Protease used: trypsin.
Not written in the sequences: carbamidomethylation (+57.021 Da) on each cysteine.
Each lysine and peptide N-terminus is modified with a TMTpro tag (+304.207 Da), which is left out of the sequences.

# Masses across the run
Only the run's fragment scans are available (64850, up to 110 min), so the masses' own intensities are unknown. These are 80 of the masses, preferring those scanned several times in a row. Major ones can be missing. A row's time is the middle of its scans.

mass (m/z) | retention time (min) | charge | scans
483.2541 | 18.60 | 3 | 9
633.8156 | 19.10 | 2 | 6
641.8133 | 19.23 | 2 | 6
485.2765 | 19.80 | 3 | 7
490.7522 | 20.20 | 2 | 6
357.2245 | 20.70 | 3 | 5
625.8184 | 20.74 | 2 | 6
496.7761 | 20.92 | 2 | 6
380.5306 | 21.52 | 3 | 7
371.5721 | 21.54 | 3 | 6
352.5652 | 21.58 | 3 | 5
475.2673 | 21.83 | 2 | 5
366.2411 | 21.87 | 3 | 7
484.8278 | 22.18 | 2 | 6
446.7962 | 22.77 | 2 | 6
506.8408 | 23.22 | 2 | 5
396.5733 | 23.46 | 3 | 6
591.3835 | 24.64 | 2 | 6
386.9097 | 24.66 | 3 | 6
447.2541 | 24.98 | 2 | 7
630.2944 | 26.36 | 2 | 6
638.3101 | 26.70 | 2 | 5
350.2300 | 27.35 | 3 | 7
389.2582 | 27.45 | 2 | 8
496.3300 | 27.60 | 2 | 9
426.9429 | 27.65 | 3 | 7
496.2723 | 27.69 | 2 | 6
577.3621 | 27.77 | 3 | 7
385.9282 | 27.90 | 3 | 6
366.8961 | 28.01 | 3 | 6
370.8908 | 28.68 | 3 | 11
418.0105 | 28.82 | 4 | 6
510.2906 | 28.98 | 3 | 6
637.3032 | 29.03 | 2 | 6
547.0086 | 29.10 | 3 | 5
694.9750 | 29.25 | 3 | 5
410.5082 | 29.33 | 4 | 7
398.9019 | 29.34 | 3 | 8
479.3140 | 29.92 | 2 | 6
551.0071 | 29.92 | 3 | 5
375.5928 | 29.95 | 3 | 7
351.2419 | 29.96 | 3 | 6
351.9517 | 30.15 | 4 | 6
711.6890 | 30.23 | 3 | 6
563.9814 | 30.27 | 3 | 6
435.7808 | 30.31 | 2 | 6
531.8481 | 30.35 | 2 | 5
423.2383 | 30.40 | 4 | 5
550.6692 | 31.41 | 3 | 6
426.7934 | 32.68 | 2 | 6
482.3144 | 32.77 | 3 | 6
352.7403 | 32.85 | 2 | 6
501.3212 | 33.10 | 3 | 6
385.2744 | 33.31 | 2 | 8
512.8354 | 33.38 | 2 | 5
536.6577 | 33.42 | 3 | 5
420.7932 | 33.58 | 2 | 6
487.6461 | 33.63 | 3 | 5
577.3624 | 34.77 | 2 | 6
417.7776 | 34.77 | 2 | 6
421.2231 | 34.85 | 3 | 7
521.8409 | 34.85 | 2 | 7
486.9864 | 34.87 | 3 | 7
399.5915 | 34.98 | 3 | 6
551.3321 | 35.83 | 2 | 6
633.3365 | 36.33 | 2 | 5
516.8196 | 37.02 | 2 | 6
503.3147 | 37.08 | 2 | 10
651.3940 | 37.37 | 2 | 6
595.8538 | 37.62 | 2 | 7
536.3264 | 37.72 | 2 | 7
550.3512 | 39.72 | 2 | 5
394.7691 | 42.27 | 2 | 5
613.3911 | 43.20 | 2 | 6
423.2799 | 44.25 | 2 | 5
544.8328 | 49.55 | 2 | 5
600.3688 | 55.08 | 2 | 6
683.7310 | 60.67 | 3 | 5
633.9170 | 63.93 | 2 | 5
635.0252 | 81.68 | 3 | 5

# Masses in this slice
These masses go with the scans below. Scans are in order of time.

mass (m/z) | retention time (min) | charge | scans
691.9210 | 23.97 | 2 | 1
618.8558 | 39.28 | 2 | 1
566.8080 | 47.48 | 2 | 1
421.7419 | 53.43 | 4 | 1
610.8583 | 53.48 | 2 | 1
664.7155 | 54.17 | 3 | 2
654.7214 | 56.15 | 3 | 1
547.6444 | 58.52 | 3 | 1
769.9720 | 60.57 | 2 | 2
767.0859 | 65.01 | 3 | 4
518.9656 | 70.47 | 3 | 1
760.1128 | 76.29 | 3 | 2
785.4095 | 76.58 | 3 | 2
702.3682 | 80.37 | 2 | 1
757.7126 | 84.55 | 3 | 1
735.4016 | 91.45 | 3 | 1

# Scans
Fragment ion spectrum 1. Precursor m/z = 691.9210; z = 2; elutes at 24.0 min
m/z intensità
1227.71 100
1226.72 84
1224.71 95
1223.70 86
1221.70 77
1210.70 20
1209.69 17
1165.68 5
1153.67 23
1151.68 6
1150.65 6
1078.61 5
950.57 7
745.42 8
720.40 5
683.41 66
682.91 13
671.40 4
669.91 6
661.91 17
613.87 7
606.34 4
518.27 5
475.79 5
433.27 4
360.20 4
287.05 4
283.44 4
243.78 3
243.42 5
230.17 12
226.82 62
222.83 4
Candidate peptides: unidentified

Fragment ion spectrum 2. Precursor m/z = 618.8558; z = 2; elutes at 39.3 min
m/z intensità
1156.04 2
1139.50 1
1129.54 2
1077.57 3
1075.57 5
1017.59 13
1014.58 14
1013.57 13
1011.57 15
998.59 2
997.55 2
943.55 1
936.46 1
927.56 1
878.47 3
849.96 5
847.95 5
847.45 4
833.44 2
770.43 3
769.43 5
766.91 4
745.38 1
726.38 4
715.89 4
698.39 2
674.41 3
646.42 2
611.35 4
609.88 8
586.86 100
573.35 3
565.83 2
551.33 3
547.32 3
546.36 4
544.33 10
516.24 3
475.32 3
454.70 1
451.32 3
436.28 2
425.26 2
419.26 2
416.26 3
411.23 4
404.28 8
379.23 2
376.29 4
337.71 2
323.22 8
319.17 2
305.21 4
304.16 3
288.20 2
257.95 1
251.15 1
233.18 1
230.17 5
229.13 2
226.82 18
Candidate peptides:
* VAAQM[+15.9949]GLAR (0.90)
Annotation: 229.13: y2-NH3+; 305.21: whole tag; 376.29: a1+; 404.28: b1+; 416.26: y4+; 475.32: b2+; 546.36: b3+; 586.86: prec-CH4SO++; 646.42: a4+; 674.41: b4+; 698.39: y7-CH4SO+; 769.43: y8-CH4SO+; 833.44: y8+; 878.47: b6+; 927.56: b7-CH4SO+

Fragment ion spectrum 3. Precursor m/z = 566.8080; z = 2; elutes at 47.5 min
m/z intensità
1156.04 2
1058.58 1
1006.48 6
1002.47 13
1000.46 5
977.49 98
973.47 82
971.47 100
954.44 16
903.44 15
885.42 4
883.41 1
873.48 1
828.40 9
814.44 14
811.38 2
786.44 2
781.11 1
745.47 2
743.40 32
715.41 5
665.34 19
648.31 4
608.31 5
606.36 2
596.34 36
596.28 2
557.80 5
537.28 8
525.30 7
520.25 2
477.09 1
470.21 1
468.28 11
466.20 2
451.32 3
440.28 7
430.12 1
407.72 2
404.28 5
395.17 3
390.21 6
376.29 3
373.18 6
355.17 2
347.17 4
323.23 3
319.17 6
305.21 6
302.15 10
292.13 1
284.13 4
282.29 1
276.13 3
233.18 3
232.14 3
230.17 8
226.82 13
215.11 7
Candidate peptides:
* YGAFASGR (0.99)
Annotation: 215.11: y2-NH3+; 232.14: y2+; 276.13: internal GAF; 302.15: y3-NH3+; 305.21: whole tag; 319.17: y3+; 347.17: internal GAFA; 373.18: y4-NH3+; 390.21: y4+; 440.28: a1+; 468.28: b1+; 520.25: y5-NH3+; 525.30: b2+; 537.28: y5+; 557.80: prec-H2O++; 596.34: b3+; 608.31: y6+; 648.31: y7-NH3+; 665.34: y7+; 715.41: a4+; 743.40: b4+; 786.44: a5+; 814.44: b5+

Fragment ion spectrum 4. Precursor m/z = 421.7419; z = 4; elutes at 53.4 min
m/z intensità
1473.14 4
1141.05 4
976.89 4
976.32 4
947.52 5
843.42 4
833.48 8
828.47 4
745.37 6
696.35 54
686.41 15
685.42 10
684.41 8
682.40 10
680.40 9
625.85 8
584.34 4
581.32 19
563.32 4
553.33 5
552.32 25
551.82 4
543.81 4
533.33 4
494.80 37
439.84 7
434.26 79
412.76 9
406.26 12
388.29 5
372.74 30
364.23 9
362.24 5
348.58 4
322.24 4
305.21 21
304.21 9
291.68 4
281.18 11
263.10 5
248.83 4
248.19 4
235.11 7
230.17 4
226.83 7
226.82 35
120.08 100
Candidate peptides:
* EFDFPHKR (0.99)
Annotation: 120.08: immonium F; 235.11: internal FD-CO; 248.83: y3+++; 263.10: internal FD; 281.18: y4+++; 304.21: y2++; 305.21: whole tag; 364.23: y3-NH3++; 372.74: y3++; 406.26: a1+; 412.76: y4-NH3++; 434.26: b1+; 494.80: y5++; 543.81: y6-NH3++; 552.32: y6++; 553.33: a2+; 563.32: b2-H2O+; 581.32: b2+; 625.85: y7++; 696.35: b3+; 843.42: b4+

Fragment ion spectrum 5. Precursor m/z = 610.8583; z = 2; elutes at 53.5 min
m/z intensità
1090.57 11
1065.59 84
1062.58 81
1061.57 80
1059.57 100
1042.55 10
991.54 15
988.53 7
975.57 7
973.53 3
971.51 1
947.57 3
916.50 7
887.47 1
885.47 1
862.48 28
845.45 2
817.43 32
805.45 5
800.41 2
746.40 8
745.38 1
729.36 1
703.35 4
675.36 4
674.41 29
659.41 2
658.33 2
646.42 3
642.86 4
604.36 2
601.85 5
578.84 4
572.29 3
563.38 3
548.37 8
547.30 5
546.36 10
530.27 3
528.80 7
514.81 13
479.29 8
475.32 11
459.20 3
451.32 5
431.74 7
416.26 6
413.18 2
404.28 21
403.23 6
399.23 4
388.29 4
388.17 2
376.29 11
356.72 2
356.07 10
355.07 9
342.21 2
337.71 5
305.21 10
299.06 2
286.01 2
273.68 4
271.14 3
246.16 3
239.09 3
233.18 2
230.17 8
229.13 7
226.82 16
Relative to scan 2, this peptide measures about 16.00 Da lighter. Recurring here: that scan's b1+, b2+, b3+, b4+ and y4+. Moved by the same mass: that scan's b6+ to 862.48, y8+ to 817.43.
Candidate peptides:
* VAAQMGLAR (0.99)
Annotation: 229.13: y2-NH3+; 246.16: y2+; 271.14: internal AAQ; 305.21: whole tag; 342.21: y3-NH3+; 376.29: a1+; 388.17: internal AQMG; 399.23: y4-NH3+; 404.28: b1+; 416.26: y4+; 475.32: b2+; 530.27: y5-NH3+; 546.36: b3+; 547.30: y5+; 601.85: prec-H2O++; 646.42: a4+; 658.33: y6-NH3+; 674.41: b4+; 675.36: y6+; 729.36: y7-NH3+; 746.40: y7+; 800.41: y8-NH3+; 805.45: b5+; 817.43: y8+; 845.45: b6-NH3+; 862.48: b6+; 947.57: a7+; 975.57: b7+

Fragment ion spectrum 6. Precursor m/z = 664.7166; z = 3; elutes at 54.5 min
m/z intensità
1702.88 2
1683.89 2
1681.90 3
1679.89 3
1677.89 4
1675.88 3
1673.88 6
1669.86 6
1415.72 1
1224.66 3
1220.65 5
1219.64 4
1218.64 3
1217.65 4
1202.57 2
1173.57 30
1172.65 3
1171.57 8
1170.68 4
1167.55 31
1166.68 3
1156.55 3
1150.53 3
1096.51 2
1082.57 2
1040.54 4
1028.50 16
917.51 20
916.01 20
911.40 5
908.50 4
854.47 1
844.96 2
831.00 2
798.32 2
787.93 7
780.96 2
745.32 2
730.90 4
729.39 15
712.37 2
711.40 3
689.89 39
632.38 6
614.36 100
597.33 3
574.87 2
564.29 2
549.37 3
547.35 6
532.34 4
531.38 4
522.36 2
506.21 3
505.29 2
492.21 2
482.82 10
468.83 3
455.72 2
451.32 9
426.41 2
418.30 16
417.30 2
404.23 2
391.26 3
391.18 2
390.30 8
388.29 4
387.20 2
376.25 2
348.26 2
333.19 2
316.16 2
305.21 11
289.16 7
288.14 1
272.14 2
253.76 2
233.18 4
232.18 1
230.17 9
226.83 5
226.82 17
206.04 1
Candidate peptides:
* INKPSDDPLASAR (0.99)
Annotation: 305.21: whole tag; 316.16: y3-NH3+; 333.19: y3+; 387.20: y4-NH3+; 390.30: a1+; 404.23: y4+; 418.30: b1+; 482.82: b3++; 532.34: b2+; 547.35: internal NK; 574.87: b5++; 597.33: y6-NH3+; 614.36: y6+; 632.38: b6++; 689.89: b7++; 712.37: y7-NH3+; 729.39: y7+; 730.90: y11++; 787.93: y12++; 1028.50: y10+
Likely co-fragmented peptide: LICYGENR, 2+, precursor 664.85. Ions: 289.16: y2+; 531.38: b2+; 798.32: y6+; 854.47: b4+; 911.40: y7+; 1040.54: b6+

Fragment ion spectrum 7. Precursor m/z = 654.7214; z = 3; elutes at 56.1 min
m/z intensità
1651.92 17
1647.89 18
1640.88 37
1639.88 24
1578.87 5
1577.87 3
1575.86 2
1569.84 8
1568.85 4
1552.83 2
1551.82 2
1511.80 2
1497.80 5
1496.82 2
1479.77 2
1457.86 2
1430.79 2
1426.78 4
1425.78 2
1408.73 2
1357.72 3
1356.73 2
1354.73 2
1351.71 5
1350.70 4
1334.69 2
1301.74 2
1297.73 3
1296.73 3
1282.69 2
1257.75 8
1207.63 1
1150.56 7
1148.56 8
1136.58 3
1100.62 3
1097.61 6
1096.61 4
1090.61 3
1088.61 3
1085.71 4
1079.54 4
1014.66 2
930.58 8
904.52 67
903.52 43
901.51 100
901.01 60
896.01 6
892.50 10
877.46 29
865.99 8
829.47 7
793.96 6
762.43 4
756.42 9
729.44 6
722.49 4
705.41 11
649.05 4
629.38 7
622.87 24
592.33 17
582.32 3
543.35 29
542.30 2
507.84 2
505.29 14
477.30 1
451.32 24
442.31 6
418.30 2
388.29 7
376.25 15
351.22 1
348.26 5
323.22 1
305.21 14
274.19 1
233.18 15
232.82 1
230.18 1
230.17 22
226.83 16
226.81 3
Candidate peptides:
* AESIGDAMKK (0.99)
Annotation: 305.21: whole tag; 348.26: a1+; 376.25: b1+; 442.31: y2++; 451.32: y1+; 477.30: a2+; 505.29: b2+; 507.84: y3++; 543.35: y4++; 592.33: b3+; 629.38: y6++; 649.05: prec-NH3+++; 705.41: b4+; 729.44: y8++; 756.42: b9++; 762.43: b5+; 793.96: y9++; 877.46: b6+; 1014.66: y3+; 1079.54: b8+; 1085.71: y4+; 1257.75: y6+; 1457.86: y8+

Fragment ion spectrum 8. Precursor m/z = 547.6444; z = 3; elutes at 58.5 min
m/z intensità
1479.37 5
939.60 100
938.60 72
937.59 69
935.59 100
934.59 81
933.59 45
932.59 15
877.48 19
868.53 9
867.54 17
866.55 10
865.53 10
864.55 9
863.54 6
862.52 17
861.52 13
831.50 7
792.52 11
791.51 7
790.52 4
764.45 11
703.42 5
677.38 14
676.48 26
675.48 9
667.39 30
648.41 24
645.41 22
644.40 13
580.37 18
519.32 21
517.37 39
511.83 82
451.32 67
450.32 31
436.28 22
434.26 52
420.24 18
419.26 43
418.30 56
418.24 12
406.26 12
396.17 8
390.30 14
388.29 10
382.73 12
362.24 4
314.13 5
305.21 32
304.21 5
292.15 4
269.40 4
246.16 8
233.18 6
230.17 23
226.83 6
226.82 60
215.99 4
Candidate peptides:
* LVMNDPSEK (0.99)
Annotation: 305.21: whole tag; 382.73: y4++; 390.30: a1+; 418.30: b1+; 451.32: y1+; 517.37: b2+; 580.37: y2+; 648.41: b3+; 667.39: y3+; 764.45: y4+; 877.48: b5+

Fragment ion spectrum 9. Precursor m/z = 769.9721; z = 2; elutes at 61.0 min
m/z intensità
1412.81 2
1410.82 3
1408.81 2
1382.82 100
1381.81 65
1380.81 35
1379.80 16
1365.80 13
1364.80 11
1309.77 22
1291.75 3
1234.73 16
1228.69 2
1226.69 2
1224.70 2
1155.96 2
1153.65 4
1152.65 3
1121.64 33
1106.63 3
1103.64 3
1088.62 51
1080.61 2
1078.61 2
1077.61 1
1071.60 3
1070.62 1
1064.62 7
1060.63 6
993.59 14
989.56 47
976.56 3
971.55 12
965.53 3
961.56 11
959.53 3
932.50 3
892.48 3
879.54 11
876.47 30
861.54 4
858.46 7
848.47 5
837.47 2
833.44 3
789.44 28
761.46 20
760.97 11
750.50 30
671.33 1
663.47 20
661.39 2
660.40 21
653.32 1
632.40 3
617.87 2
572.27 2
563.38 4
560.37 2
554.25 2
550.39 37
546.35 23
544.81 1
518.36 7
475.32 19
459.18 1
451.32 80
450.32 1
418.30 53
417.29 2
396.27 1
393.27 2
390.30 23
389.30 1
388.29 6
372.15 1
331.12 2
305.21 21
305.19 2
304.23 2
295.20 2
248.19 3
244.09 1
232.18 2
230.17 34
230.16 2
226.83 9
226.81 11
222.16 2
Candidate peptides:
* LGANESLVK (0.99)
Annotation: 244.09: internal NE; 305.21: whole tag; 331.12: internal NES; 372.15: internal GANE; 390.30: a1+; 418.30: b1+; 451.32: y1+; 475.32: b2+; 518.36: a3+; 546.35: b3+; 550.39: y2+; 632.40: a4+; 660.40: b4+; 663.47: y3+; 750.50: y4+; 760.97: prec-H2O++; 761.46: prec-NH3++; 789.44: b5+; 848.47: a6+; 858.46: b6-H2O+; 861.54: y5-H2O+; 876.47: b6+; 879.54: y5+; 961.56: a7+; 971.55: b7-H2O+; 976.56: y6-NH3+; 989.56: b7+; 993.59: y6+; 1060.63: a8+; 1064.62: y7+; 1070.62: b8-H2O+; 1071.60: b8-NH3+; 1088.62: b8+; 1103.64: y8-H2O+; 1121.64: y8+

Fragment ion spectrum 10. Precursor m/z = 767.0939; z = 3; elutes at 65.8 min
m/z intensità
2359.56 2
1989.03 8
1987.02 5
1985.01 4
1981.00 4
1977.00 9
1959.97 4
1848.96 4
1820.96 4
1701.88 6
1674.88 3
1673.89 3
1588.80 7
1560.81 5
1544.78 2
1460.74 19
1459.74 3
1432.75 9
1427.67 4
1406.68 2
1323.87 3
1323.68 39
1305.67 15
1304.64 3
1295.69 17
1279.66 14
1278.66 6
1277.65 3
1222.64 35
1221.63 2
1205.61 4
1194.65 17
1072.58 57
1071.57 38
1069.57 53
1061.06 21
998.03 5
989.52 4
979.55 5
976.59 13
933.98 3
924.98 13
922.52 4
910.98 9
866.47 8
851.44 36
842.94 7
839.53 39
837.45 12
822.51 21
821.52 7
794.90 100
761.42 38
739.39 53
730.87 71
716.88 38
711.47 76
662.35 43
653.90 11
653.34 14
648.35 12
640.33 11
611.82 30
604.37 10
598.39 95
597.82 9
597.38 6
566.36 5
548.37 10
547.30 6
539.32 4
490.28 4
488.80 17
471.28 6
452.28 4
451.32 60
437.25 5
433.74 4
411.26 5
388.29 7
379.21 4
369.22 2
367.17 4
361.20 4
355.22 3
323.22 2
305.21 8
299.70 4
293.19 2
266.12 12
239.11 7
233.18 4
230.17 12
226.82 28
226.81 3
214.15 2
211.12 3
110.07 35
Candidate peptides:
* FREELNETHQLFK (0.99)
Annotation: 110.07: immonium H; 211.12: internal TH-CO; 239.11: internal TH; 266.12: internal HQ; 299.70: y2++; 305.21: whole tag; 367.17: internal THQ; 369.22: b3++; 379.21: internal HQL; 433.74: b4++; 451.32: y1+; 452.28: b1+; 488.80: y5++; 490.28: b5++; 539.32: y6++; 547.30: b6++; 598.39: y2+; 611.82: b7++; 653.34: b8-H2O++; 662.35: b8++; 711.47: y3+; 730.87: b9++; 761.42: prec-NH3+++; 794.90: b10++; 821.52: y4-H2O+; 822.51: y4-NH3+; 837.45: y11-H2O++; 839.53: y4+; 842.94: b11-NH3++; 851.44: b11++; 866.47: b4+; 924.98: b12++; 976.59: y5+; 979.55: b5+; 1194.65: a7+; 1205.61: b7-NH3+; 1222.64: b7+; 1295.69: a8+; 1305.67: b8-H2O+; 1323.68: b8+; 1432.75: a9+; 1460.74: b9+; 1560.81: a10+; 1588.80: b10+; 1673.89: y11-H2O+; 1674.88: y11-H2O+ M+1; 1701.88: b11+; 1820.96: a12+; 1848.96: b12+

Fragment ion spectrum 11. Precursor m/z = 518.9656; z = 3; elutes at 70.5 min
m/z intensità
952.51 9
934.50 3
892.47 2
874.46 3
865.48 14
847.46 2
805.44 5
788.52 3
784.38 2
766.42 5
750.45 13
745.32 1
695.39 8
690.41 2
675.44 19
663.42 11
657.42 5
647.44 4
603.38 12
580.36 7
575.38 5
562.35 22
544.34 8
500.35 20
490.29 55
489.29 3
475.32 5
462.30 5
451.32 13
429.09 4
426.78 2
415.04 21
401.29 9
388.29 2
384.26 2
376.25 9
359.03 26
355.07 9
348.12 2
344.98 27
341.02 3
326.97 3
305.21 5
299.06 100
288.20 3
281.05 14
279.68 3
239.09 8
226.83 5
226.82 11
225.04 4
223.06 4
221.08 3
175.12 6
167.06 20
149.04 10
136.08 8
Candidate peptides:
* ANISDSYVLLR (0.99)
Annotation: 136.08: immonium Y; 175.12: y1+; 288.20: y2+; 305.21: whole tag; 376.25: b1+; 384.26: y3-NH3+; 401.29: y3+; 462.30: a2+; 490.29: b2+; 500.35: y4+; 575.38: a3+; 603.38: b3+; 663.42: y5+; 690.41: b4+; 750.45: y6+; 805.44: b5+; 847.46: y7-H2O+; 865.48: y7+; 874.46: b6-H2O+; 892.47: b6+; 934.50: y8-H2O+; 952.51: y8+
Likely co-fragmented peptide: GISILADEK, 3+, precursor 518.65. Ions: 451.32: y1+; 475.32: b2+; 562.35: b3+; 580.36: y2+; 675.44: b4+; 695.39: y3+; 766.42: y4+; 788.52: b5+

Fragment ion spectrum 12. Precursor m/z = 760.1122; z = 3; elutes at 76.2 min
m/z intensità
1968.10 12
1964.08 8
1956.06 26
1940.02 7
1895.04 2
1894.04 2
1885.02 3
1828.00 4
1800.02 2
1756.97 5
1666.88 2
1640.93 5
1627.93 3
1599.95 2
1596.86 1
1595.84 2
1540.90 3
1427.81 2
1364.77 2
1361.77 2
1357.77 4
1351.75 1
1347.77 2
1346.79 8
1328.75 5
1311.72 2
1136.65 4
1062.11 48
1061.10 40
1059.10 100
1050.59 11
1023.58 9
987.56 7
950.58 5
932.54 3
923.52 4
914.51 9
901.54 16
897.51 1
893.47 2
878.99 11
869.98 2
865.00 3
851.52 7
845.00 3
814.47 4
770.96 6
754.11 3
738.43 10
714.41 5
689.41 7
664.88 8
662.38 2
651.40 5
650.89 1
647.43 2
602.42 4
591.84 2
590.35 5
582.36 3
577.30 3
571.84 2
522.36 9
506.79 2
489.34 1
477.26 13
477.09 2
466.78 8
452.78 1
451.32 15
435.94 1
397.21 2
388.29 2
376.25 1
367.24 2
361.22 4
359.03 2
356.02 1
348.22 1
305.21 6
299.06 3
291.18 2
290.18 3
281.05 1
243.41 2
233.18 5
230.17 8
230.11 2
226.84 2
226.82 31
Candidate peptides:
* GDLVSRPIGEVLSEAK (0.99)
Annotation: 305.21: whole tag; 397.21: internal PIGE; 451.32: y1+; 466.78: b6++; 477.26: b2+; 506.79: b7-NH3++; 522.36: y2+; 571.84: b8++; 590.35: b3+; 591.84: b9-NH3++; 651.40: y3+; 664.88: b10++; 689.41: b4+; 714.41: b11++; 738.43: y4+; 754.11: prec-H2O+++; 770.96: b12++; 814.47: b13++; 845.00: y13++; 851.52: y5+; 869.98: b14-H2O++; 878.99: b14++; 901.54: y14++; 914.51: b15++; 932.54: b6+; 950.58: y6+; 1136.65: y8+; 1311.72: b10-NH3+; 1328.75: b10+; 1346.79: y10+; 1427.81: b11+; 1540.90: b12+; 1627.93: b13+; 1756.97: b14+; 1800.02: a15+; 1828.00: b15+

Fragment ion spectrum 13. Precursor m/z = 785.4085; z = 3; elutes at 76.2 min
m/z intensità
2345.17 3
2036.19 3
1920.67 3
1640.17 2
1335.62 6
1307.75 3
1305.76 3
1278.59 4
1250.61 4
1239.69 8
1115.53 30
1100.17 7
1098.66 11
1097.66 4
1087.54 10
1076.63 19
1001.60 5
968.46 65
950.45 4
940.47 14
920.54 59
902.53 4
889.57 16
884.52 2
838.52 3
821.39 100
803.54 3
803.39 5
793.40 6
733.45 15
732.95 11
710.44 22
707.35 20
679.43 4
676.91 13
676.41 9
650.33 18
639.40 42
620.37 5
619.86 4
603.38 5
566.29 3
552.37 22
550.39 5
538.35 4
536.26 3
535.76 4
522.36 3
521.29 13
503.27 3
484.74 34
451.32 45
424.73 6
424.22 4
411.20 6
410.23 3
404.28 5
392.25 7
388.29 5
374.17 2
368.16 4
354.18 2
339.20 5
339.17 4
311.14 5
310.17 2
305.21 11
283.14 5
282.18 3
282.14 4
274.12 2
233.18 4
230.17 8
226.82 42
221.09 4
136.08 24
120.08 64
Candidate peptides:
* SEEGNFFYGVE[-18.0106]VASTK (0.90)
Annotation: 120.08: immonium F; 136.08: immonium Y; 221.09: internal YG; 282.14: internal E[-18.0106]VA; 283.14: internal FY-CO; 305.21: whole tag; 310.17: internal VE[-18.0106]V; 311.14: internal FY; 368.16: internal FYG; 392.25: b1+; 451.32: y1+; 503.27: b2-H2O+; 521.29: b2+; 552.37: y2+; 639.40: y3+; 650.33: b3+; 707.35: b4+; 710.44: y4+; 793.40: a5+; 803.39: b5-H2O+; 821.39: b5+; 902.53: y6-H2O+; 920.54: y6+; 940.47: a6+; 950.45: b6-H2O+; 968.46: b6+; 1001.60: y7-H2O+; 1076.63: y8+; 1087.54: a7+; 1115.53: b7+; 1239.69: y9+; 1278.59: b8+; 1335.62: b9+

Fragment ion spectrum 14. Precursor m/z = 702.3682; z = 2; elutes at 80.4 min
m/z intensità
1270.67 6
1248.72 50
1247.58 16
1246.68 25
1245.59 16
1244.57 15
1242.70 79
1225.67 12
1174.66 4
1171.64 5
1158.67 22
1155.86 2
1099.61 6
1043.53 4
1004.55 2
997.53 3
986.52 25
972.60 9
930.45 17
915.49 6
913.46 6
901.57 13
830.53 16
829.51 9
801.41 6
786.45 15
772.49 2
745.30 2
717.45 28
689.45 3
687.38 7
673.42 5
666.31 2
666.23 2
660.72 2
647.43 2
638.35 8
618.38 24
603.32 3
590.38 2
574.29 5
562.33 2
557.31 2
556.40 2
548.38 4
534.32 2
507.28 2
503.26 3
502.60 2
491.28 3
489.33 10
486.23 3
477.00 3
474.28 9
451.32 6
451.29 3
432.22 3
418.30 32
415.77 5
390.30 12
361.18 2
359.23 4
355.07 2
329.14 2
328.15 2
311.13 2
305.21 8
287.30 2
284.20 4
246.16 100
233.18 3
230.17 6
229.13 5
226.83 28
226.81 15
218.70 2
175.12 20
Candidate peptides:
* GEFYELWR (0.90)
Annotation: 175.12: y1+; 305.21: whole tag; 474.28: y3+; 491.28: b2+; 603.32: y4+; 638.35: b3+; 801.41: b4+; 913.46: y6+; 930.45: b5+; 1043.53: b6+

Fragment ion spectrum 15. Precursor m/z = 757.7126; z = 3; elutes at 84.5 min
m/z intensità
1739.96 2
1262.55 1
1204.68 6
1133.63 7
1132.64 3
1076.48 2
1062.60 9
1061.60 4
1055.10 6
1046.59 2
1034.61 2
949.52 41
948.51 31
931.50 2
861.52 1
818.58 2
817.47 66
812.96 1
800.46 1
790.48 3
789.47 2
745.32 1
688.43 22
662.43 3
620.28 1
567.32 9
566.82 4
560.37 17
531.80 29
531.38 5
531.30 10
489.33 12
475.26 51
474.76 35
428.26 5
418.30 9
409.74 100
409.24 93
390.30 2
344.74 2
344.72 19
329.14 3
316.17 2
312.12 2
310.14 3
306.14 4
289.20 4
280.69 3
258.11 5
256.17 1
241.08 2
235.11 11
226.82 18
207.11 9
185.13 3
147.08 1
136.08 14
Candidate peptides:
* IIMQAFDADGNAVMNEAR with an M+1 precursor (0.70)
* other (0.30)
Annotation: 390.30: a1+; 418.30: b1+; 531.38: b2+; 620.28: y5+; 662.43: b3+; 790.48: b4+; 861.52: b5+; 1076.48: y10+; 1262.55: y12+

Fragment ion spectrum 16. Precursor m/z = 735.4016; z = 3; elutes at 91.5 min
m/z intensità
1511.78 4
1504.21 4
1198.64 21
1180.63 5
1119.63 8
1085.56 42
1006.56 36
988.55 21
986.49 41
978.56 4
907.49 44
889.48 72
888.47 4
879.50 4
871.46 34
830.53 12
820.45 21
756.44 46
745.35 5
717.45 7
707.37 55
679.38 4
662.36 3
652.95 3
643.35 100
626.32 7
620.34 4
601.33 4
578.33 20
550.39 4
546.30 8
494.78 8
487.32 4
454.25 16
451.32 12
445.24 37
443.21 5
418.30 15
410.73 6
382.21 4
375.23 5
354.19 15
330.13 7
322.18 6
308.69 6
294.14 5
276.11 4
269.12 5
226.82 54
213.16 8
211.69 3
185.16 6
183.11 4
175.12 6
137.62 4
Candidate peptides:
* LCELSVIVDDLPGNLSR (0.99)
Annotation: 175.12: y1+; 185.16: internal VI-CO; 213.16: internal VI; 269.12: internal PGN; 322.18: y6++; 330.13: internal VDD; 375.23: y3+; 382.21: internal LPGN; 418.30: b1+; 443.21: internal IVDD; 546.30: y5+; 578.33: b2+; 626.32: y6-NH3+; 643.35: y6+; 679.38: a3+; 707.37: b3+; 756.44: y7+; 820.45: b4+; 871.46: y8+; 889.48: b5-H2O+; 907.49: b5+; 978.56: a6+; 986.49: y9+; 988.55: b6-H2O+; 1006.56: b6+; 1085.56: y10+; 1119.63: b7+; 1180.63: y11-H2O+; 1198.64: y11+

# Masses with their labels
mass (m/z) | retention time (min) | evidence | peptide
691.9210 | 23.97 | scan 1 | unassigned
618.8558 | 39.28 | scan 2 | VAAQM[+15.9949]GLAR
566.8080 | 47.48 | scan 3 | YGAFASGR
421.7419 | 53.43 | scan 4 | EFDFPHKR
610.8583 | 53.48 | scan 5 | VAAQMGLAR
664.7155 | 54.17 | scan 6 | INKPSDDPLASAR
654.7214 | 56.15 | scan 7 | AESIGDAMKK
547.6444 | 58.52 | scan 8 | LVMNDPSEK
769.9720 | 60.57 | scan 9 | LGANESLVK
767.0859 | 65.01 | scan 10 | FREELNETHQLFK
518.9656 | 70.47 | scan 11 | ANISDSYVLLR
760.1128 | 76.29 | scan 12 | GDLVSRPIGEVLSEAK
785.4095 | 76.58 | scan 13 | SEEGNFFYGVE[-18.0106]VASTK
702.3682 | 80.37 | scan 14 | GEFYELWR
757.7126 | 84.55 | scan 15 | IIMQAFDADGNAVMNEAR with an M+1 precursor (uncertain)
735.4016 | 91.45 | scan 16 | LCELSVIVDDLPGNLSR